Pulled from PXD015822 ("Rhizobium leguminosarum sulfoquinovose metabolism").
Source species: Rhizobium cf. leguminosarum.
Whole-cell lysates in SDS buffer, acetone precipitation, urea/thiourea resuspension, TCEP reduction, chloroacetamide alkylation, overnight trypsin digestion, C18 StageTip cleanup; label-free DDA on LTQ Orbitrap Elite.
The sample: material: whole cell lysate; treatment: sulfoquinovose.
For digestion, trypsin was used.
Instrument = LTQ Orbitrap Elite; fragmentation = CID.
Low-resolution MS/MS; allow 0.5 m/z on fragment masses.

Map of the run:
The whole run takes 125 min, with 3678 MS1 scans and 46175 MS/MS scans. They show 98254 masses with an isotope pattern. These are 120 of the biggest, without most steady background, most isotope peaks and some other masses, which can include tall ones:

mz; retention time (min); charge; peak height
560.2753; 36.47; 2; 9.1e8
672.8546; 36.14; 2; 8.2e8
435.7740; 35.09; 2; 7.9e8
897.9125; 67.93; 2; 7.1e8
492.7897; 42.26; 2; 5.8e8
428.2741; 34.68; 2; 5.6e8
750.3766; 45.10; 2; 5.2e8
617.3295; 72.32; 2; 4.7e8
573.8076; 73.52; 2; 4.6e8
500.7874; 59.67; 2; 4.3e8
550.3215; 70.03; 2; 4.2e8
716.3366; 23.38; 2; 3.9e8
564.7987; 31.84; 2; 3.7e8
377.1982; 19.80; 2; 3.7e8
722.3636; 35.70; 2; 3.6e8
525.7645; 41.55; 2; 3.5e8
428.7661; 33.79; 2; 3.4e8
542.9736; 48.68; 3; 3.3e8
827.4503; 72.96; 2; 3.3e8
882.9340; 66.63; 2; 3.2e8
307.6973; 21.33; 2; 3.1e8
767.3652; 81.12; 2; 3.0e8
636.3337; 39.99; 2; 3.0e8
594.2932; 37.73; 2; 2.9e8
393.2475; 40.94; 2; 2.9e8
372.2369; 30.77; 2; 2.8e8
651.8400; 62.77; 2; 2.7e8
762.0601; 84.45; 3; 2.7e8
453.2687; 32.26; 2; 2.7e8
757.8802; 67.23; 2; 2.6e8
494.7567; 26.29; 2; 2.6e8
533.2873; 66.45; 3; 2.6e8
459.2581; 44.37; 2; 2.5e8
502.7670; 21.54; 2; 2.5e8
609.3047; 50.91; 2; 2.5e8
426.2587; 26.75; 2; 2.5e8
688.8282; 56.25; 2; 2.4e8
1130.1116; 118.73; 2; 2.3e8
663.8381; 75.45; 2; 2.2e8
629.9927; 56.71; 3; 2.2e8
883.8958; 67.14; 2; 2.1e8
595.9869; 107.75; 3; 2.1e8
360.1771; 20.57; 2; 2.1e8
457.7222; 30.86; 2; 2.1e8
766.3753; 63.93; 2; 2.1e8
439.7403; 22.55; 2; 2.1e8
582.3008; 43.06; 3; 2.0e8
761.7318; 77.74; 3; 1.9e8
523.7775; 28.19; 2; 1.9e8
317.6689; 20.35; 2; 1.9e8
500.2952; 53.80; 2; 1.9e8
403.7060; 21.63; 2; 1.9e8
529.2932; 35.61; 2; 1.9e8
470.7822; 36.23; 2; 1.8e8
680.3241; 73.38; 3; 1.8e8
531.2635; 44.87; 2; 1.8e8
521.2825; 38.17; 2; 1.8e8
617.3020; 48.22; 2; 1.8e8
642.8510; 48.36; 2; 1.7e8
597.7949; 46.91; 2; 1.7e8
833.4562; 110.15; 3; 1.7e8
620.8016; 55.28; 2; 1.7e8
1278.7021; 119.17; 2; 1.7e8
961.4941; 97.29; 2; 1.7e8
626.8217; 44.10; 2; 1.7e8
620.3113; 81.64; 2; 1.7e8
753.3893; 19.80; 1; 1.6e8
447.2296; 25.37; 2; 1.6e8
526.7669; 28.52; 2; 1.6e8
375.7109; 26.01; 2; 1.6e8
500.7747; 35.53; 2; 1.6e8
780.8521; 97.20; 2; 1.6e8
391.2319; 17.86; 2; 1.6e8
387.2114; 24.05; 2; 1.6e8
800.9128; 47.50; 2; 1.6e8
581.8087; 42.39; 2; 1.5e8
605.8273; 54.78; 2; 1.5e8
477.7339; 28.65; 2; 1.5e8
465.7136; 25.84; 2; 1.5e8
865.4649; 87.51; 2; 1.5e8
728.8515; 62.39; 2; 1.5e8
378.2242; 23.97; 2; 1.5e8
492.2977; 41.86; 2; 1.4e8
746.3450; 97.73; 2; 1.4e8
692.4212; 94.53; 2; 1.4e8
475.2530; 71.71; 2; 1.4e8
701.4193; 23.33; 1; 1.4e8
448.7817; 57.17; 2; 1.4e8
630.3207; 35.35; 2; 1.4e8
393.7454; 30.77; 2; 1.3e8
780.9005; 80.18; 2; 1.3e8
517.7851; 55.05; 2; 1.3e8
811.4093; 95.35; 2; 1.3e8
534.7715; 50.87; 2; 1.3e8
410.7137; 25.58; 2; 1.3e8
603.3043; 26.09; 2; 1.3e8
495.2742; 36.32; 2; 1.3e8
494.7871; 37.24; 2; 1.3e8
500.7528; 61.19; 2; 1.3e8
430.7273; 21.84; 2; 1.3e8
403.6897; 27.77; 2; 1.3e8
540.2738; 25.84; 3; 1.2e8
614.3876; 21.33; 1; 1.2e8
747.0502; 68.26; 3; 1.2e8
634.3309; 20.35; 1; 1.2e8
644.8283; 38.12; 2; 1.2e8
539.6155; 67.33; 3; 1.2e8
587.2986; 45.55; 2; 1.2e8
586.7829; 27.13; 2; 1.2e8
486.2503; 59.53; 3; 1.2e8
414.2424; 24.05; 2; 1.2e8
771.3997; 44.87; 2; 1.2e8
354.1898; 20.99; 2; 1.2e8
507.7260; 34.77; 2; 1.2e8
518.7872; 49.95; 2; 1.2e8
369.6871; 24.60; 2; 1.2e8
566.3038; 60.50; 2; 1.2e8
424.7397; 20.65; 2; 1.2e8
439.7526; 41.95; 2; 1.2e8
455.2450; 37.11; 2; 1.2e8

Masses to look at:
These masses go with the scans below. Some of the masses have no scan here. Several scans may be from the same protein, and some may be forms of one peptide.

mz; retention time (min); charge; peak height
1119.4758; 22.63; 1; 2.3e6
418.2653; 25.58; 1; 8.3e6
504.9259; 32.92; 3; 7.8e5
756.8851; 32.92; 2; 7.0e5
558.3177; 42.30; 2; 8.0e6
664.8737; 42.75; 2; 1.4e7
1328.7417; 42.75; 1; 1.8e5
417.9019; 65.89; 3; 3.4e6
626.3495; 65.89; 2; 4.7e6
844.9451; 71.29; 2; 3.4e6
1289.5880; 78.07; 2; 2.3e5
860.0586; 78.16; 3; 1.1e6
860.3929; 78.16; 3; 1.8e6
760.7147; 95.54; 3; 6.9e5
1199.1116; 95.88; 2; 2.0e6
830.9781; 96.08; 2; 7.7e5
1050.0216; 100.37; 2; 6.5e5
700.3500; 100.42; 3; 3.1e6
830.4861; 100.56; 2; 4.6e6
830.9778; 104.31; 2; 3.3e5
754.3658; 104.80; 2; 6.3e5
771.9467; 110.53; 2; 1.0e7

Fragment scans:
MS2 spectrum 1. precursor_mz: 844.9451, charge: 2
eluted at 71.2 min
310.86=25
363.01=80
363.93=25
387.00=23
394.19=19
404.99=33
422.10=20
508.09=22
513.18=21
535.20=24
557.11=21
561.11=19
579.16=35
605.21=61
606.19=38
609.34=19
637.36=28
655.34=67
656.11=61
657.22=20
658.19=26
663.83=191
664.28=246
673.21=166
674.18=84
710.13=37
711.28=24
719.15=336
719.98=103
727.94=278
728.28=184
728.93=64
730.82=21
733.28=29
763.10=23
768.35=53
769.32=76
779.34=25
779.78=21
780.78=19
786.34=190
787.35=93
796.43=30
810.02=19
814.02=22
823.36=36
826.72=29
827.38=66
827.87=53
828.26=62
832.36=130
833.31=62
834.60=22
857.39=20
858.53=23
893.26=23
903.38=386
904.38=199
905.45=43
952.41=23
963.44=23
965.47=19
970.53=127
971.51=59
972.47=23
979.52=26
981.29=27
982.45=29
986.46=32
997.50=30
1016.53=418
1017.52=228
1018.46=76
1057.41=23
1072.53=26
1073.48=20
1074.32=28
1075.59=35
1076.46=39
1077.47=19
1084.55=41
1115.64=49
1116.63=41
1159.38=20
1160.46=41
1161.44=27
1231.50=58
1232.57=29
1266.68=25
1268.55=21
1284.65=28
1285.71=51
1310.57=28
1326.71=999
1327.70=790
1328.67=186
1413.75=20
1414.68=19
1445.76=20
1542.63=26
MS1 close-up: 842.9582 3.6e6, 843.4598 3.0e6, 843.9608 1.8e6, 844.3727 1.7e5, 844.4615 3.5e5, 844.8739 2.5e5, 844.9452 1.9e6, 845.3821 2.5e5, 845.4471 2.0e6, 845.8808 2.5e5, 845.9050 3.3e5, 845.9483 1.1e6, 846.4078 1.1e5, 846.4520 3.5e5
Peak identities: [(605.21, "y5"), (719.15, "y6"), (832.36, "y7"), (903.38, "y8"), (1016.53, "y9"), (1115.64, "y10"), (1326.71, "y12"), (664.28, "y12++"), (727.94, "y13++"), (363.01, "b3"), (673.21, "b6"), (786.34, "b7"), (857.39, "b8"), (970.53, "b9"), (1084.55, "b10"), (1284.65, "b12"), (1413.75, "b13"), (1542.63, "b14"), (557.11, "b5-NH3"), (655.34, "b6-H2O"), (768.35, "b7-H2O"), (769.32, "b7-NH3"), (952.41, "b9-H2O"), (1266.68, "b12-H2O"), (363.93, "b3 M+1"), (674.18, "b6 M+1"), (719.98, "y6 M+1"), (787.35, "b7 M+1"), (833.31, "y7 M+1"), (904.38, "y8 M+1"), (971.51, "b9 M+1"), (1017.52, "y9 M+1"), (1116.63, "y10 M+1"), (1327.70, "y12 M+1"), (1414.68, "b13 M+1")]
Rank 1: SFQPNVIAINSIEEK 99%
From: Protein translocase subunit SecA (secA, A0A7Y2W7H9, Rhizobium laguerreae)

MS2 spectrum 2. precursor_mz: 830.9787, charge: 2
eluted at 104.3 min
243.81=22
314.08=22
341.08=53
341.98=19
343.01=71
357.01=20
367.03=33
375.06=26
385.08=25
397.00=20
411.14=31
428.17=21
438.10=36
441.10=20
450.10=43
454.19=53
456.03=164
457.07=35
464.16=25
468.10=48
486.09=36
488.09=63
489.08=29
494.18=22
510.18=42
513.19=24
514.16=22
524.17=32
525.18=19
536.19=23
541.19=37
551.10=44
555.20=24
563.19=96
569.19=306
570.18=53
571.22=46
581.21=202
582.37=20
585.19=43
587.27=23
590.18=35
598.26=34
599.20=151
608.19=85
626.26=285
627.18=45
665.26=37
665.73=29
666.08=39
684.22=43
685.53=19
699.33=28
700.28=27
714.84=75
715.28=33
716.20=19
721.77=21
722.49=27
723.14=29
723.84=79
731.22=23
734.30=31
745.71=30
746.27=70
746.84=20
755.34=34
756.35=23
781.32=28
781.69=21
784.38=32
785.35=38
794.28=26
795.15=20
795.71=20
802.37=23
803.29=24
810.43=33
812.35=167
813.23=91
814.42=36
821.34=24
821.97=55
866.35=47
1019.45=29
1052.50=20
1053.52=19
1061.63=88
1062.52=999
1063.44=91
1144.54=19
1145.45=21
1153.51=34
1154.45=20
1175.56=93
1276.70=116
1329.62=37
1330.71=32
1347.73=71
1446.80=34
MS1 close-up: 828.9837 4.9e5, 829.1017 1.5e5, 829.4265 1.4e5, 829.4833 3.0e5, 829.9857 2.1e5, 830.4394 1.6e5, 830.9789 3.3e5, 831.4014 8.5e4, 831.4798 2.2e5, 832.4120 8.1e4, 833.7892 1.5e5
Peak identities: [(590.18, "y6"), (866.35, "y8"), (1062.52, "y10"), (1175.56, "y11"), (1276.70, "y12"), (1347.73, "y13"), (1446.80, "y14"), (314.08, "b3"), (599.20, "b6"), (1329.62, "y13-H2O"), (581.21, "b6-H2O"), (821.97, "parent-H2O++"), (582.37, "b6-H2O M+1"), (1063.44, "y10 M+1")]
Rank 1: TLVATLPVYLN(deam)ALSGK 85%
From: Protein translocase subunit SecA (secA, A0A7Y2W7H9, Rhizobium laguerreae)

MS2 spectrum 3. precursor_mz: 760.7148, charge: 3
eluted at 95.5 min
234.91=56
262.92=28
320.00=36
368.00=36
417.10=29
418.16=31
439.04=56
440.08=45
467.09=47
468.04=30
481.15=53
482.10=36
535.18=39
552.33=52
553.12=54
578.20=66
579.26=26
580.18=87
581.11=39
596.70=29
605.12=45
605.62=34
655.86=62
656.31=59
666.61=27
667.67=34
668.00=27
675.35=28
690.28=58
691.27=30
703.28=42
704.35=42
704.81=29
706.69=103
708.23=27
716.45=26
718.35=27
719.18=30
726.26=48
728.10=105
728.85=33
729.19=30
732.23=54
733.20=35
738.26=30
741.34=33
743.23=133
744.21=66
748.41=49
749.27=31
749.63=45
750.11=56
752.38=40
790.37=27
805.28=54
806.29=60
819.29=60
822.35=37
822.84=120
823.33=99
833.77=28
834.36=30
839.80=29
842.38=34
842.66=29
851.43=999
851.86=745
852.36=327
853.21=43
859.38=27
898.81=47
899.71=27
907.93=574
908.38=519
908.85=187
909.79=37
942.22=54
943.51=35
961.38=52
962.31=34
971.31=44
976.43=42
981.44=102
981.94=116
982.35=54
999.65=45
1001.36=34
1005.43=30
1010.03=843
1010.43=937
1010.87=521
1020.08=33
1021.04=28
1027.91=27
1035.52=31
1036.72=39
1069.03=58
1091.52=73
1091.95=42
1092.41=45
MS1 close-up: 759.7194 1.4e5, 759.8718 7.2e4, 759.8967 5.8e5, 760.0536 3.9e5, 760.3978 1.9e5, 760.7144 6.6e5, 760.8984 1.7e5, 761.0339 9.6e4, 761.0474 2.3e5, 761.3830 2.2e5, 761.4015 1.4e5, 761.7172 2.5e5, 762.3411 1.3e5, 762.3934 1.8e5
Peak identities: [(805.28, "y7"), (706.69, "y13++"), (822.84, "y15++"), (907.93, "y17++"), (981.44, "y18++"), (728.10, "y20+++"), (580.18, "b5"), (823.33, "b16++"), (581.11, "b5 M+1")]
Rank 1: VYGFLGMTTGVIVHGLSDEER 99%
From: Protein translocase subunit SecA (secA, A0A7Y2W7H9, Rhizobium laguerreae)

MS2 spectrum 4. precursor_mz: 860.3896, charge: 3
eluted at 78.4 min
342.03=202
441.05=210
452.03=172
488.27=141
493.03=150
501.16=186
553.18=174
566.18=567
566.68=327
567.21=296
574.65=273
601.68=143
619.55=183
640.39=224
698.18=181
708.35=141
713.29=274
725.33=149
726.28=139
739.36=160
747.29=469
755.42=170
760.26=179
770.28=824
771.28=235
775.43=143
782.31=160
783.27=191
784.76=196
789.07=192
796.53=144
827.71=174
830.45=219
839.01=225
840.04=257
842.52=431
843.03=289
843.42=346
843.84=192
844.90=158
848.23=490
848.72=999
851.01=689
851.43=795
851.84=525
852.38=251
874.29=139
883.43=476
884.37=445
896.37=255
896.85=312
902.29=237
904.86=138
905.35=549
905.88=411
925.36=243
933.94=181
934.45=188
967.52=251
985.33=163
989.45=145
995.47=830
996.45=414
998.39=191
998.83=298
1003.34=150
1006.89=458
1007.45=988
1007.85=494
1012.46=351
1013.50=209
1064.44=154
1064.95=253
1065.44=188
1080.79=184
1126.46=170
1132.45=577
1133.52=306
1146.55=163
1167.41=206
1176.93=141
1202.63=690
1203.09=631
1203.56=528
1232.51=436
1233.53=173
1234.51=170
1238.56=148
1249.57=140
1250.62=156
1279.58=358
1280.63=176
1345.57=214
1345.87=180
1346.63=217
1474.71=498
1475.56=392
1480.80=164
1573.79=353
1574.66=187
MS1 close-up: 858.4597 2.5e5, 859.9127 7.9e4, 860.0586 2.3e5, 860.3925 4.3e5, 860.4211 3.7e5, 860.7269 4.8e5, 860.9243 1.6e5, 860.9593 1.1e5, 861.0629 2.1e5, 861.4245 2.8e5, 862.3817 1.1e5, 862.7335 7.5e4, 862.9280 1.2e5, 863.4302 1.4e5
Peak identities: [(566.18, "y4"), (713.29, "y5"), (770.28, "y6"), (883.43, "y7"), (1012.46, "y8"), (1126.46, "y9"), (902.29, "b8"), (1003.34, "b9"), (619.55, "b11++"), (784.76, "b14++"), (848.72, "b15++"), (905.35, "b16++"), (933.94, "b17++"), (1007.45, "b18++"), (1064.95, "b19++"), (1146.55, "b20++"), (1203.09, "b21++"), (985.33, "b9-H2O"), (775.43, "b14-H2O++"), (789.07, "y13++ or b7"), (896.37, "b16-H2O++ or y15++"), (771.28, "y6 M+1"), (1013.50, "y8 M+1")]
Rank 1: HAAYAC(cam)DITYATN(deam)NELGFDYLR 55% / HAAYAC(cam)DITYATNN(deam)ELGFDYLR 10%
Same sequence; the site is what is uncertain.
From: Protein translocase subunit SecA (secA, A0A7Y2W7H9, Rhizobium laguerreae), if the peptide is right

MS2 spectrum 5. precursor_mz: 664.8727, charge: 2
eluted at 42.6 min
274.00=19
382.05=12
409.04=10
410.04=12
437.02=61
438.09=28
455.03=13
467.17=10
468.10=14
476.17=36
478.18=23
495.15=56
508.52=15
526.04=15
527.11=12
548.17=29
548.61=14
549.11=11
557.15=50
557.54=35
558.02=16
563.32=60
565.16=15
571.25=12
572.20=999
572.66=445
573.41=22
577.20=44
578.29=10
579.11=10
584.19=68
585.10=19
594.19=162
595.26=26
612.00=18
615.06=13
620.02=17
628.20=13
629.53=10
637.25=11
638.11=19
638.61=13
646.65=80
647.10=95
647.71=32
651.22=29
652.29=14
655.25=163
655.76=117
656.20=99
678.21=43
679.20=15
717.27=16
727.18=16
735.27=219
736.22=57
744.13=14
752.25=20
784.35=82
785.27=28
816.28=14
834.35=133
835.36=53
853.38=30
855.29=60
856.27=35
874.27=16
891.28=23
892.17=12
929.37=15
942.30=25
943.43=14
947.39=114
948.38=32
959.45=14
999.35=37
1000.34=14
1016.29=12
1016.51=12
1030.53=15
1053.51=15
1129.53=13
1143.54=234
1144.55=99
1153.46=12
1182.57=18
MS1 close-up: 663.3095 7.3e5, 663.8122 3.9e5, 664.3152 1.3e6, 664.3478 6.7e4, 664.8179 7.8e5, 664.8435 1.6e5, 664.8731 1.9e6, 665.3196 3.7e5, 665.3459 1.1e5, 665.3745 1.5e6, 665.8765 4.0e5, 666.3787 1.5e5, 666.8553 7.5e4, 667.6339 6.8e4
Peak identities: [(476.17, "y4"), (678.21, "y6"), (735.27, "y7"), (834.35, "y8"), (947.39, "y9"), (1143.54, "y11"), (572.20, "y11++"), (495.15, "b5"), (594.19, "b6"), (651.22, "b7"), (752.25, "b8"), (853.38, "b9"), (478.18, "b5-NH3"), (655.76, "parent-H2O++"), (595.26, "b6 M+1"), (652.29, "b7 M+1"), (679.20, "y6 M+1"), (736.22, "y7 M+1"), (948.38, "y9 M+1"), (1144.55, "y11 M+1")]
Rank 1: GQPVLVGTTSIEK 99%
From: Protein translocase subunit SecA (secA, A0A7Y2W7H9, Rhizobium laguerreae)

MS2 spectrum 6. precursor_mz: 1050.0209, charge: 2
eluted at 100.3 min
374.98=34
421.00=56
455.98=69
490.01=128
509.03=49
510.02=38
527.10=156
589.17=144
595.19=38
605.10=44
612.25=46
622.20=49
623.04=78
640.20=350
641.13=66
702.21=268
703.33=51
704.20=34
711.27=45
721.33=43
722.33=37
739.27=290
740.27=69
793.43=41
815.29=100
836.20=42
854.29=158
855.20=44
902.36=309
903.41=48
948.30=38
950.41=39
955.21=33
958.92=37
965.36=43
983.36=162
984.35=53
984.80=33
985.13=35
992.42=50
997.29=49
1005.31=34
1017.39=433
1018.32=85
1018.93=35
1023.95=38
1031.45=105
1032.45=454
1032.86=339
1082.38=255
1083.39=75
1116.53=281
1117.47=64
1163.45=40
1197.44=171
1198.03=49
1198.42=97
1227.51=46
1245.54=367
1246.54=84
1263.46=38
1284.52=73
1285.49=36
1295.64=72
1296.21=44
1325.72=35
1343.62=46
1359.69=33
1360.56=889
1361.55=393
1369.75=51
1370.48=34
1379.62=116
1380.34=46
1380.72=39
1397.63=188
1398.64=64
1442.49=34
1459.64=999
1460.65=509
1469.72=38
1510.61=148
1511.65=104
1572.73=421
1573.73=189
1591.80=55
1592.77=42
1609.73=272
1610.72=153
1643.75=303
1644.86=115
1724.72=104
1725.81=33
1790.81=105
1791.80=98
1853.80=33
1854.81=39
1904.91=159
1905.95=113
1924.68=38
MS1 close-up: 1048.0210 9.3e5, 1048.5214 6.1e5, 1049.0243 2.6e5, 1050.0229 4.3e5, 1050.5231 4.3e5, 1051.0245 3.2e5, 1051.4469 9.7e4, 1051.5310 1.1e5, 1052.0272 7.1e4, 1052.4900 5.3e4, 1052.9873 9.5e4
Peak identities: [(374.98, "y3"), (490.01, "y4"), (589.17, "y5"), (702.21, "y6"), (815.29, "y7"), (902.36, "y8"), (1017.39, "y9"), (1116.53, "y10"), (1245.54, "y11"), (1360.56, "y12"), (1459.64, "y13"), (1572.73, "y14"), (1643.75, "y15"), (1790.81, "y16"), (1904.91, "y17"), (455.98, "b4"), (527.10, "b5"), (640.20, "b6"), (739.27, "b7"), (854.29, "b8"), (983.36, "b9"), (1082.38, "b10"), (1197.44, "b11"), (1284.52, "b12"), (1397.63, "b13"), (1510.61, "b14"), (1609.73, "b15"), (1724.72, "b16"), (1853.80, "b17"), (1227.51, "y11-H2O"), (1343.62, "y12-NH3"), (622.20, "b6-H2O"), (721.33, "b7-H2O"), (965.36, "b9-H2O"), (1379.62, "b13-H2O"), (1591.80, "b15-H2O"), (612.25, "a6"), (711.27, "a7"), (641.13, "b6 M+1"), (703.33, "y6 M+1"), (740.27, "b7 M+1"), (855.20, "b8 M+1"), (903.41, "y8 M+1"), (984.35, "b9 M+1"), (1018.32, "y9 M+1"), (1083.39, "b10 M+1"), (1117.47, "y10 M+1"), (1246.54, "y11 M+1"), (1285.49, "b12 M+1"), (1361.55, "y12 M+1"), (1398.64, "b13 M+1"), (1460.65, "y13 M+1"), (1511.65, "b14 M+1"), (1573.73, "y14 M+1"), (1610.72, "b15 M+1"), (1644.86, "y15 M+1"), (1725.81, "b16 M+1"), (1791.80, "y16 M+1"), (1854.81, "b17 M+1"), (1905.95, "y17 M+1")]
Rank 1: GHNFAIVDEVDSILVDEAR 99%
From: Protein translocase subunit SecA (secA, A0A7Y2W7H9, Rhizobium laguerreae)

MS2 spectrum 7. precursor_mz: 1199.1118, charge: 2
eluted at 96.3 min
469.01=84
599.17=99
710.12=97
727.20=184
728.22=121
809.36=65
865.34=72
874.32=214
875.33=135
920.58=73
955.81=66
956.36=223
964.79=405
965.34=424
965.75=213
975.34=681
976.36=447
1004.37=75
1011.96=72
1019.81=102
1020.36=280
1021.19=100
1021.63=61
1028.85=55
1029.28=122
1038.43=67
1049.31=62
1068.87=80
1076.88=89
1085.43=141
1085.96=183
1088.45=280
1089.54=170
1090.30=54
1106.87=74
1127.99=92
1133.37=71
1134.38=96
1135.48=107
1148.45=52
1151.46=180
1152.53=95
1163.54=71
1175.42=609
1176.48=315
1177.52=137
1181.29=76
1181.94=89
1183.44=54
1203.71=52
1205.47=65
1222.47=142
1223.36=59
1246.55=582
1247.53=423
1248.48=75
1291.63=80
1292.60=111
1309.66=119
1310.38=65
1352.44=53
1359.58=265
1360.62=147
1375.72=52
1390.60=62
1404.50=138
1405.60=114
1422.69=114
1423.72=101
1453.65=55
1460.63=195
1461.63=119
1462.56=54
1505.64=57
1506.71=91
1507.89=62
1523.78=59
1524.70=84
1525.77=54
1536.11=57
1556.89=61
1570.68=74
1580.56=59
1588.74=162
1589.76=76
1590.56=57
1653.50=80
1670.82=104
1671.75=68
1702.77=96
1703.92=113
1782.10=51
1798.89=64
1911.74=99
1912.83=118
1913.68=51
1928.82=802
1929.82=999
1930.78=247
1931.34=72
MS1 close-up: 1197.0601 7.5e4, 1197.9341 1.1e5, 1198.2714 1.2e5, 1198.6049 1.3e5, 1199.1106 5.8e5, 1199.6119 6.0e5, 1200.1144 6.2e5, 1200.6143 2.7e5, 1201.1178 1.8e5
Peak identities: [(599.17, "y4"), (727.20, "y5"), (874.32, "y6"), (975.34, "y7"), (1088.45, "y8"), (1175.42, "y9"), (1246.55, "y10"), (1359.58, "y11"), (1460.63, "y12"), (1588.74, "y13"), (1702.77, "y14"), (1928.82, "y16"), (965.34, "y16++"), (1028.85, "y17++"), (1085.96, "y18++"), (809.36, "b7"), (1038.43, "b9"), (1151.46, "b10"), (1222.47, "b11"), (1309.66, "b12"), (1422.69, "b13"), (1523.78, "b14"), (1670.82, "b15"), (1798.89, "b16"), (710.12, "y5-NH3"), (1570.68, "y13-H2O"), (1911.74, "y16-NH3"), (955.81, "y16-H2O++"), (1020.36, "b9-H2O"), (1134.38, "b10-NH3"), (1205.47, "b11-NH3"), (1291.63, "b12-H2O"), (1292.60, "b12-NH3"), (1505.64, "b14-H2O"), (1506.71, "b14-NH3"), (875.33, "y6 M+1"), (976.36, "y7 M+1"), (1021.19, "b9-H2O M+1"), (1089.54, "y8 M+1"), (1152.53, "b10 M+1"), (1176.48, "y9 M+1"), (1223.36, "b11 M+1"), (1247.53, "y10 M+1"), (1360.62, "y11 M+1"), (1423.72, "b13 M+1"), (1461.63, "y12 M+1"), (1507.89, "b14-NH3 M+1"), (1589.76, "y13 M+1"), (1671.75, "b15 M+1"), (1703.92, "y14 M+1"), (1929.82, "y16 M+1")]
Rank 1: VQIQPENQTLASITFQNYFR 99%
From: Protein translocase subunit SecA (secA, A0A7Y2W7H9, Rhizobium laguerreae)

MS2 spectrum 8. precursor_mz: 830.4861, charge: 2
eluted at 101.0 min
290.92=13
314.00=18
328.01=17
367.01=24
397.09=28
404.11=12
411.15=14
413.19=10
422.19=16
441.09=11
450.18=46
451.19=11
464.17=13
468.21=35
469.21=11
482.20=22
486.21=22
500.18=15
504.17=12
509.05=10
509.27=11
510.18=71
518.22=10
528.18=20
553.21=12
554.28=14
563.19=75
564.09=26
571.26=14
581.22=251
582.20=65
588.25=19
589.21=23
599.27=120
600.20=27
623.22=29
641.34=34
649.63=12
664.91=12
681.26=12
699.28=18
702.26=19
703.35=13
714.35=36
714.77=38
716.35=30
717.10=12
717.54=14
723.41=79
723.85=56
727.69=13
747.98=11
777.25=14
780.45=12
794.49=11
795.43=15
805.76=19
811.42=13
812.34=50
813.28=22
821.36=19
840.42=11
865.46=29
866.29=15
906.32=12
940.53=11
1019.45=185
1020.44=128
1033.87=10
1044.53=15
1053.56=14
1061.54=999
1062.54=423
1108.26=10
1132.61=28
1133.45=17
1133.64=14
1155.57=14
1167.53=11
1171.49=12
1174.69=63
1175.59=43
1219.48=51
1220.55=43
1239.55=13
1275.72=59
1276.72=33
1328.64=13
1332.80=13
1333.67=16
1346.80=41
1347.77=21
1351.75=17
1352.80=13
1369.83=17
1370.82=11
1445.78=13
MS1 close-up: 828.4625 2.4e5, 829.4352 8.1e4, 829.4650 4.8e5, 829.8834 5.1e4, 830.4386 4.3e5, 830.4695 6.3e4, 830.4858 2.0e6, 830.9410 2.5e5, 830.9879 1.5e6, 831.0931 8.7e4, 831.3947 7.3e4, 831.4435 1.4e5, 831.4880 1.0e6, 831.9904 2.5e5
Peak identities: [(589.21, "y6"), (865.46, "y8"), (1061.54, "y10"), (1174.69, "y11"), (1275.72, "y12"), (1346.80, "y13"), (723.41, "y14++"), (486.21, "b5"), (599.27, "b6"), (468.21, "b5-H2O"), (581.22, "b6-H2O"), (469.21, "b5-H2O M+1"), (582.20, "b6-H2O M+1"), (600.20, "b6 M+1"), (866.29, "y8 M+1"), (1062.54, "y10 M+1"), (1175.59, "y11 M+1"), (1276.72, "y12 M+1"), (1347.77, "y13 M+1")]
Rank 1: TLVATLPVYLNALSGK 99%
From: Protein translocase subunit SecA (secA, A0A7Y2W7H9, Rhizobium laguerreae)

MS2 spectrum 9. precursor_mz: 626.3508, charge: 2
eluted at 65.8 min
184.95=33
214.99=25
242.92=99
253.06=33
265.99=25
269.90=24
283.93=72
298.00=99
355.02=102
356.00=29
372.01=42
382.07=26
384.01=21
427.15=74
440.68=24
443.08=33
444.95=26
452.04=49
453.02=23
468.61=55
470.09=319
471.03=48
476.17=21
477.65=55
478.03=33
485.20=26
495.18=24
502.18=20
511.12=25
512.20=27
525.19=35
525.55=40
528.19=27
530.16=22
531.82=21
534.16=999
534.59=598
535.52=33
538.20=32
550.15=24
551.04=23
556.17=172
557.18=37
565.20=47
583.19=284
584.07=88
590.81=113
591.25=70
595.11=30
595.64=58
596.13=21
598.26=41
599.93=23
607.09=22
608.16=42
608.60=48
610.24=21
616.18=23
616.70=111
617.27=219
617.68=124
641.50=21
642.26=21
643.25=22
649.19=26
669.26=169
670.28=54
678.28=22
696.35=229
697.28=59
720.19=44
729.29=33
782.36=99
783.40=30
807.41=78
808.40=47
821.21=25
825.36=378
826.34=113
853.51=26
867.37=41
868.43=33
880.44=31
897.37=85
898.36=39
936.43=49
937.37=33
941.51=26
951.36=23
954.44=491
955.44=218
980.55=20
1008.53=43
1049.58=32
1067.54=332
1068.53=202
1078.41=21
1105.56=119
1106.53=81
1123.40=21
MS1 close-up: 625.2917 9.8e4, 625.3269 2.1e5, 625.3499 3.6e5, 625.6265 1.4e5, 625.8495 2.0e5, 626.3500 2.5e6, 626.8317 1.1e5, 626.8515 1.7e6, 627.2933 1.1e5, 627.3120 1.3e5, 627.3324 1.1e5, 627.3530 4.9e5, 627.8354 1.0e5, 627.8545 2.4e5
Peak identities: [(355.02, "y3"), (470.09, "y4"), (583.19, "y5"), (696.35, "y6"), (825.36, "y7"), (954.44, "y8"), (1067.54, "y9"), (534.16, "y9++"), (590.81, "y10++"), (184.95, "b2"), (298.00, "b3"), (427.15, "b4"), (556.17, "b5"), (669.26, "b6"), (782.36, "b7"), (897.37, "b8"), (1105.56, "b10"), (565.20, "y5-H2O"), (678.28, "y6-H2O"), (807.41, "y7-H2O"), (936.43, "y8-H2O"), (538.20, "b5-H2O"), (528.19, "a5"), (617.27, "parent-H2O++"), (356.00, "y3 M+1"), (471.03, "y4 M+1"), (557.18, "b5 M+1"), (584.07, "y5 M+1"), (670.28, "b6 M+1"), (697.28, "y6 M+1"), (783.40, "b7 M+1"), (826.34, "y7 M+1"), (898.36, "b8 M+1"), (955.44, "y8 M+1"), (1068.53, "y9 M+1"), (1106.53, "b10 M+1")]
Rank 1: AIIEEILDAHK 99%
From: Protein translocase subunit SecA (secA, A0A7Y2W7H9, Rhizobium laguerreae)

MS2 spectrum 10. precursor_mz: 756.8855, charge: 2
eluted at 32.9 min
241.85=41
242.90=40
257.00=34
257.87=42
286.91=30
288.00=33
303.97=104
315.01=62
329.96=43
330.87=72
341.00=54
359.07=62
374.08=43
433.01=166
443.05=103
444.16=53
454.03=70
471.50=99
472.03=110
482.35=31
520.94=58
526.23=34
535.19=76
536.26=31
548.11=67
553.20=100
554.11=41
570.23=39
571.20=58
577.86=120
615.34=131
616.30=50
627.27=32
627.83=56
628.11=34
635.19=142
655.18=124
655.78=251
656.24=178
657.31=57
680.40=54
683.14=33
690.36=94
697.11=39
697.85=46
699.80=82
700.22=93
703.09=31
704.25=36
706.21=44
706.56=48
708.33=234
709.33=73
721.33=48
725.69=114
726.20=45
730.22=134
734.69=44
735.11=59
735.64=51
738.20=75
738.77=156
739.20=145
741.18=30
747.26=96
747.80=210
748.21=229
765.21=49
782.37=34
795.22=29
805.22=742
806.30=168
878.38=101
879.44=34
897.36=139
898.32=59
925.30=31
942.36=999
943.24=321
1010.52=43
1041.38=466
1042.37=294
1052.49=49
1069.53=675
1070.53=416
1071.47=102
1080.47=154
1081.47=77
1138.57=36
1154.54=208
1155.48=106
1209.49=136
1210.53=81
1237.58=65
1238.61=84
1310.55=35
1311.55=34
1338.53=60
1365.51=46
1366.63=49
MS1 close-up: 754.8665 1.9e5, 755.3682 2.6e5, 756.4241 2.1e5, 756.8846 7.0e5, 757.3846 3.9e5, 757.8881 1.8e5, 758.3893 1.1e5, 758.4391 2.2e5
Peak identities: [(303.97, "y2"), (433.01, "y3"), (548.11, "y4"), (635.19, "y5"), (748.21, "y6"), (805.22, "y7"), (942.36, "y8"), (1041.38, "y9"), (1154.54, "y10"), (577.86, "y10++"), (627.27, "y11++"), (655.78, "y12++"), (359.07, "b4"), (571.20, "b6"), (708.33, "b7"), (878.38, "b9"), (1080.47, "b11"), (1209.49, "b12"), (1338.53, "b13"), (730.22, "y6-H2O"), (925.30, "y8-NH3"), (341.00, "b4-H2O"), (553.20, "b6-H2O"), (690.36, "b7-H2O"), (1052.49, "a11"), (472.03, "b5 or y8++"), (747.80, "parent-H2O++"), (554.11, "b6-H2O M+1"), (709.33, "b7 M+1"), (806.30, "y7 M+1"), (879.44, "b9 M+1"), (943.24, "y8 M+1"), (1042.37, "y9 M+1"), (1081.47, "b11 M+1"), (1155.48, "y10 M+1"), (1210.53, "b12 M+1")]
Rank 1: TTGVIVHGLSDEER 99%
From: Protein translocase subunit SecA (secA, A0A7Y2W7H9, Rhizobium laguerreae)

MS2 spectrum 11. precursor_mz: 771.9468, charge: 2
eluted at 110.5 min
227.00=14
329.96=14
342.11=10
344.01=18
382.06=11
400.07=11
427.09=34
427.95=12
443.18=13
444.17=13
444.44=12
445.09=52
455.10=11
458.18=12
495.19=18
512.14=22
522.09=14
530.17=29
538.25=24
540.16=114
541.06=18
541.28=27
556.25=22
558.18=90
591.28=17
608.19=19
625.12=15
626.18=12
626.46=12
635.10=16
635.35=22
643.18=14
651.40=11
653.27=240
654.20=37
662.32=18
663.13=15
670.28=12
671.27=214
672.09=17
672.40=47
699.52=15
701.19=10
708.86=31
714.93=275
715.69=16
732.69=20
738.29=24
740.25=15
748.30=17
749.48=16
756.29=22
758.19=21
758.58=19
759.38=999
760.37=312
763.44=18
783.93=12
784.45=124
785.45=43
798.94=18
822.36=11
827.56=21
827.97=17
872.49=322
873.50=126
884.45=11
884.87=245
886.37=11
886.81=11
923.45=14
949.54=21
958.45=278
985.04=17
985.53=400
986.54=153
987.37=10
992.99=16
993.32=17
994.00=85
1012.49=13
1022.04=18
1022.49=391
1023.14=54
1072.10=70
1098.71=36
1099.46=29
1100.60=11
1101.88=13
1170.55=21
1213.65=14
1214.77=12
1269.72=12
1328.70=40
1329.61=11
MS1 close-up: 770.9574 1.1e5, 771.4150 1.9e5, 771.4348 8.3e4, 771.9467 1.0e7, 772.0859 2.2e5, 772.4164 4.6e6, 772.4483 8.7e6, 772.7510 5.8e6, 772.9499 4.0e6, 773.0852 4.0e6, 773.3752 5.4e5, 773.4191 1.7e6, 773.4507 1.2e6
Peak identities: [(759.38, "y7"), (872.49, "y8"), (985.53, "y9"), (1098.71, "y10"), (1328.70, "y12"), (445.09, "b4"), (558.18, "b5"), (671.27, "b6"), (784.45, "b7"), (1099.46, "b10"), (1170.55, "b11"), (427.09, "b4-H2O"), (540.16, "b5-H2O"), (653.27, "b6-H2O"), (530.17, "a5"), (427.95, "b4-H2O M+1"), (541.06, "b5-H2O M+1"), (654.20, "b6-H2O M+1"), (672.09, "b6 M+1"), (760.37, "y7 M+1"), (785.45, "b7 M+1"), (873.50, "y8 M+1"), (986.54, "y9 M+1"), (1100.60, "b10 M+1"), (1329.61, "y12 M+1")]
Rank 1: TLDDILIPAFAVVR 99%
From: Protein translocase subunit SecA (secA, A0A7Y2W7H9, Rhizobium laguerreae)

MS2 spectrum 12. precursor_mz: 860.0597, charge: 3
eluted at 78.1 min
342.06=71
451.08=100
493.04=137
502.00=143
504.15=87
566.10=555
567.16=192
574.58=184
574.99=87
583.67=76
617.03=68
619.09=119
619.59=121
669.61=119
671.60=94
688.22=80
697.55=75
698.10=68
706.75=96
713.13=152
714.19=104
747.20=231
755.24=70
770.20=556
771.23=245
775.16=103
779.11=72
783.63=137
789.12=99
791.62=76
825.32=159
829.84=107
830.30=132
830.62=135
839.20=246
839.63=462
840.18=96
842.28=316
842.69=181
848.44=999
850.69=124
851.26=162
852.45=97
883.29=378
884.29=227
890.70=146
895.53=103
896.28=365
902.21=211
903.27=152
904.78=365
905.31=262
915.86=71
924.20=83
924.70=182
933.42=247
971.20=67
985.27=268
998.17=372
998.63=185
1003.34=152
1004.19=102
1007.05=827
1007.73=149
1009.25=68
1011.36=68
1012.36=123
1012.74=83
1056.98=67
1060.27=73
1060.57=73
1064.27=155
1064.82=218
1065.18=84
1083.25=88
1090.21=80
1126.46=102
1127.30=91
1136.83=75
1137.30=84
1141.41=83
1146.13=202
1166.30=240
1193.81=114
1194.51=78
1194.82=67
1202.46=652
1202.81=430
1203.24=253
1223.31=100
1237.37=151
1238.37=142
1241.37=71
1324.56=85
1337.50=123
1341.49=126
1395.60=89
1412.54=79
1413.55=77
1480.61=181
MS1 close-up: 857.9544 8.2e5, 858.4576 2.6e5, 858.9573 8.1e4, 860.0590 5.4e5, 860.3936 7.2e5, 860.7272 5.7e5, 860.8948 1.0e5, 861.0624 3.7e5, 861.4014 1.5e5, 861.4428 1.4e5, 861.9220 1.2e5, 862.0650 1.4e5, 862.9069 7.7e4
Peak identities: [(451.08, "y3"), (566.10, "y4"), (713.13, "y5"), (770.20, "y6"), (883.29, "y7"), (1012.36, "y8"), (1126.46, "y9"), (1341.49, "y11"), (1412.54, "y12"), (706.75, "y12++"), (895.53, "y15++"), (789.12, "b7"), (902.21, "b8"), (1003.34, "b9"), (1166.30, "b10"), (583.67, "b10++"), (1237.37, "b11"), (619.59, "b11++"), (669.61, "b12++"), (783.63, "b14++"), (848.44, "b15++"), (904.78, "b16++"), (933.42, "b17++"), (1007.05, "b18++"), (1064.82, "b19++"), (1146.13, "b20++"), (1202.46, "b21++"), (985.27, "b9-H2O"), (924.20, "b17-H2O++"), (1136.83, "b20-H2O++"), (839.20, "b15-H2O++ or y14++"), (896.28, "b16-H2O++ or b16-NH3++"), (567.16, "y4 M+1"), (771.23, "y6 M+1"), (884.29, "y7 M+1"), (903.27, "b8 M+1"), (1004.19, "b9 M+1"), (1127.30, "y9 M+1"), (1238.37, "b11 M+1"), (1413.55, "y12 M+1")]
Rank 1: HAAYAC(cam)DITYATNNELGFDYLR 99%
From: Protein translocase subunit SecA (secA, A0A7Y2W7H9, Rhizobium laguerreae)

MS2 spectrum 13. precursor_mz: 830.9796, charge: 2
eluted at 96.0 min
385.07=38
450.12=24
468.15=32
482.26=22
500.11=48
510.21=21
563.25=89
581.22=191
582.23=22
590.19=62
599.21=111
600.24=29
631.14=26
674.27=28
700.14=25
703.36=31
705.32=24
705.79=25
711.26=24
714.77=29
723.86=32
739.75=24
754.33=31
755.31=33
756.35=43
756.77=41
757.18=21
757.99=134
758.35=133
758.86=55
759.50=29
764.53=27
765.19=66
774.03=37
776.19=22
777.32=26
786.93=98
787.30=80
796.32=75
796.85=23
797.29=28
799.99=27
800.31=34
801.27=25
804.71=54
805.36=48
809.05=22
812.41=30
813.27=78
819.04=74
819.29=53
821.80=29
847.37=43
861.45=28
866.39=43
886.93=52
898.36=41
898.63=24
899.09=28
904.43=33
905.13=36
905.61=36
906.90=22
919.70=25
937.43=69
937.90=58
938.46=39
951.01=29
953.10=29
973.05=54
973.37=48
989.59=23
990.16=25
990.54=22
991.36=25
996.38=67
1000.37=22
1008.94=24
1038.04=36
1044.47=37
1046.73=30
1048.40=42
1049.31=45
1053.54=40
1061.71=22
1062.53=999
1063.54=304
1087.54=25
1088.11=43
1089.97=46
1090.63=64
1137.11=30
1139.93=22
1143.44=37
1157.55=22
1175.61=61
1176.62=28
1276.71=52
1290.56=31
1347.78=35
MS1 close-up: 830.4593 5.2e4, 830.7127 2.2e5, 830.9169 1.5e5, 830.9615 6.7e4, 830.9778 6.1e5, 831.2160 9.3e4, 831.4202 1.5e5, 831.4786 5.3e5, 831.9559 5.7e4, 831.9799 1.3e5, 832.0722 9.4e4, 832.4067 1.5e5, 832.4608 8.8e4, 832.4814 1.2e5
The same precursor as scan 2, but 8 min earlier. Shared peaks include scan 2's b6, y6, y8, y10, y11, y12 and y13.
Peak identities: [(590.19, "y6"), (703.36, "y7"), (866.39, "y8"), (1062.53, "y10"), (1175.61, "y11"), (1276.71, "y12"), (1347.78, "y13"), (599.21, "b6"), (1044.47, "y10-H2O"), (468.15, "b5-H2O"), (581.22, "b6-H2O"), (1053.54, "b10-H2O"), (582.23, "b6-H2O M+1"), (600.24, "b6 M+1"), (1063.54, "y10 M+1"), (1176.62, "y11 M+1")]
Rank 1: TLVATLPVYLN(deam)ALSGK 90%
From: Protein translocase subunit SecA (secA, A0A7Y2W7H9, Rhizobium laguerreae)

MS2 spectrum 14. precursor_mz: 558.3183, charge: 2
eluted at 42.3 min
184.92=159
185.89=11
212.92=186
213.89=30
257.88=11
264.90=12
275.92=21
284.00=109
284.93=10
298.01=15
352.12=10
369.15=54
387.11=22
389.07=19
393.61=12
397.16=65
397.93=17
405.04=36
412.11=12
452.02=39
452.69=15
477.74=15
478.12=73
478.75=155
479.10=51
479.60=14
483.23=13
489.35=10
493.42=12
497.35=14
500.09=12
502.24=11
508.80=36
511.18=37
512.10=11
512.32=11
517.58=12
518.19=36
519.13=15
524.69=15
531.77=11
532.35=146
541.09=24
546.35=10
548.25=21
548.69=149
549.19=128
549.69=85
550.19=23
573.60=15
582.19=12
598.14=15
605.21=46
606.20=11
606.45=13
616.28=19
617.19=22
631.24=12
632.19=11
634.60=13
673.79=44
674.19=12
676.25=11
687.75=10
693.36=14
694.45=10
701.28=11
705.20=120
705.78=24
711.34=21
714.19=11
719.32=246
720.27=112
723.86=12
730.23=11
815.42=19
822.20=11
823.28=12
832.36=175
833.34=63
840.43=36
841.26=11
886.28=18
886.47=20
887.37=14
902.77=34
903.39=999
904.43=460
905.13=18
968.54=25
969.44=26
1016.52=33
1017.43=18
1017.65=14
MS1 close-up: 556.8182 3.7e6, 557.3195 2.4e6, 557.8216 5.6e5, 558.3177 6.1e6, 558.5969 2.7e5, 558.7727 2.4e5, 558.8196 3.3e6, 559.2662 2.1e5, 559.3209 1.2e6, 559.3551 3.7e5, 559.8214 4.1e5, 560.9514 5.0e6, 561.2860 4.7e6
Compared with scan 1, the neutral mass is about 573.25 Da lighter. Recurring here: that scan's y5, y6, y7, y8 and y9. Moved by the same mass: scan 1's b7 to 212.92 (b2 here), b8 to 284.00 (b3 here), b9 to 397.16 (b4 here), b10 to 511.18 (b5 here), b12 to 711.34 (b7 here).
Peak identities: [(275.92, "y2"), (405.04, "y3"), (518.19, "y4"), (605.21, "y5"), (719.32, "y6"), (832.36, "y7"), (903.39, "y8"), (1016.52, "y9"), (508.80, "y9++"), (212.92, "b2"), (284.00, "b3"), (397.16, "b4"), (511.18, "b5"), (711.34, "b7"), (840.43, "b8"), (969.44, "b9"), (387.11, "y3-H2O"), (369.15, "a4"), (549.19, "parent-H2O++"), (512.10, "b5 M+1"), (519.13, "y4 M+1"), (606.20, "y5 M+1"), (720.27, "y6 M+1"), (833.34, "y7 M+1"), (841.26, "b8 M+1"), (904.43, "y8 M+1"), (1017.43, "y9 M+1")]
Rank 1: VIAINSIEEK 99%
From: Protein translocase subunit SecA (secA, A0A7Y2W7H9, Rhizobium laguerreae)

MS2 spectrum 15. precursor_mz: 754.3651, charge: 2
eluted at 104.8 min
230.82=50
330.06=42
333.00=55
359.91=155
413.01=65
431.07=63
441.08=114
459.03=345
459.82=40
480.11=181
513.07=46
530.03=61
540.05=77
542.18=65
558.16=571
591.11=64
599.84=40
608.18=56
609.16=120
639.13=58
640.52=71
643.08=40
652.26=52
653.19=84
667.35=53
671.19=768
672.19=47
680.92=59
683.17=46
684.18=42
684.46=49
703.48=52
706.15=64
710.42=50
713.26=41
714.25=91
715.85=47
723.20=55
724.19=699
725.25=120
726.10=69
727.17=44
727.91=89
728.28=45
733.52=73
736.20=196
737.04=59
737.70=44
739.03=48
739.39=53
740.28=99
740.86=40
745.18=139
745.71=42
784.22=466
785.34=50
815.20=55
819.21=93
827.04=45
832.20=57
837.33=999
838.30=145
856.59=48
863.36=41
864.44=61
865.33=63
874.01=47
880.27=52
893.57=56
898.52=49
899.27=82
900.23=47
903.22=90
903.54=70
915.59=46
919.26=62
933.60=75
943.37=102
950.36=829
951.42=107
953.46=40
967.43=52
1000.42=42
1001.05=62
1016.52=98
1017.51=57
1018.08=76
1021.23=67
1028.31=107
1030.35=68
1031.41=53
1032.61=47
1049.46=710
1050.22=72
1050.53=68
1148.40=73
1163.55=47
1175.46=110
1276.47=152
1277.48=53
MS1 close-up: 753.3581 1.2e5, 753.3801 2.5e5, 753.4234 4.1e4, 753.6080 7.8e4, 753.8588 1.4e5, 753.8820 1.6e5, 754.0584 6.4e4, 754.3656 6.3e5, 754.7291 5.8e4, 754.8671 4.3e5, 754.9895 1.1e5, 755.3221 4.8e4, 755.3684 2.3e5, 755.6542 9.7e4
Peak identities: [(333.00, "y3"), (480.11, "y4"), (609.16, "y5"), (724.19, "y6"), (837.33, "y7"), (950.36, "y8"), (1049.46, "y9"), (359.91, "b3"), (459.03, "b4"), (558.16, "b5"), (671.19, "b6"), (784.22, "b7"), (899.27, "b8"), (1028.31, "b9"), (1175.46, "b10"), (1276.47, "b11"), (706.15, "y6-H2O"), (819.21, "y7-H2O"), (441.08, "b4-H2O"), (540.05, "b5-H2O"), (653.19, "b6-H2O"), (431.07, "a4"), (530.03, "a5"), (745.18, "parent-H2O++"), (672.19, "b6 M+1"), (725.25, "y6 M+1"), (785.34, "b7 M+1"), (838.30, "y7 M+1"), (900.23, "b8 M+1"), (951.42, "y8 M+1")]
Rank 1: N(deam)DEVVIIDEFTGR 98%
From: Protein translocase subunit SecA (secA, A0A7Y2W7H9, Rhizobium laguerreae)

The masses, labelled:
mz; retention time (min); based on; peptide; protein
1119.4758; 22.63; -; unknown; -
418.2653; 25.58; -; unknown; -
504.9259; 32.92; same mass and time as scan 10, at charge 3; TTGVIVHGLSDEER; secA
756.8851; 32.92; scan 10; TTGVIVHGLSDEER; secA
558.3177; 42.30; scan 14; VIAINSIEEK; secA
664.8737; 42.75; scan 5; GQPVLVGTTSIEK; secA
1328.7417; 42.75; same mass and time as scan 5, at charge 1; GQPVLVGTTSIEK; secA
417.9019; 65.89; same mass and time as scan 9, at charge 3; AIIEEILDAHK; secA
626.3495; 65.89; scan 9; AIIEEILDAHK; secA
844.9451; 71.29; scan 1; SFQPNVIAINSIEEK; secA
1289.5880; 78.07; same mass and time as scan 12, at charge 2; HAAYAC(cam)DITYATNNELGFDYLR; secA
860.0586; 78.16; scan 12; HAAYAC(cam)DITYATNNELGFDYLR; secA
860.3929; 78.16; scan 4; HAAYAC(cam)DITYATN(deam)NELGFDYLR (uncertain); secA, if the peptide is right
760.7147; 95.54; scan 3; VYGFLGMTTGVIVHGLSDEER; secA
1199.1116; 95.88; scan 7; VQIQPENQTLASITFQNYFR; secA
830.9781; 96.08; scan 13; TLVATLPVYLN(deam)ALSGK; secA
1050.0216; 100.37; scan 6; GHNFAIVDEVDSILVDEAR; secA
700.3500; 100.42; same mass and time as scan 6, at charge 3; GHNFAIVDEVDSILVDEAR; secA
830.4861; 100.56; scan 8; TLVATLPVYLNALSGK; secA
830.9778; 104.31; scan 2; TLVATLPVYLN(deam)ALSGK; secA
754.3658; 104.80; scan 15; N(deam)DEVVIIDEFTGR; secA
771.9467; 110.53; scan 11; TLDDILIPAFAVVR; secA

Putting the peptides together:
- Scans 1, 2, 3, 5, 6, 7, 8, 9, 10, 11, 12, 13, 14 and 15: 12 peptides of Protein translocase subunit SecA (secA, A0A7Y2W7H9, Rhizobium laguerreae). These scans cover residues 22-36, 61-74, 111-126, 148-190, 204-222, 319-331, 352-371, 426-436 and 438-450 of its 905 residues. Scan 4 may belong here too.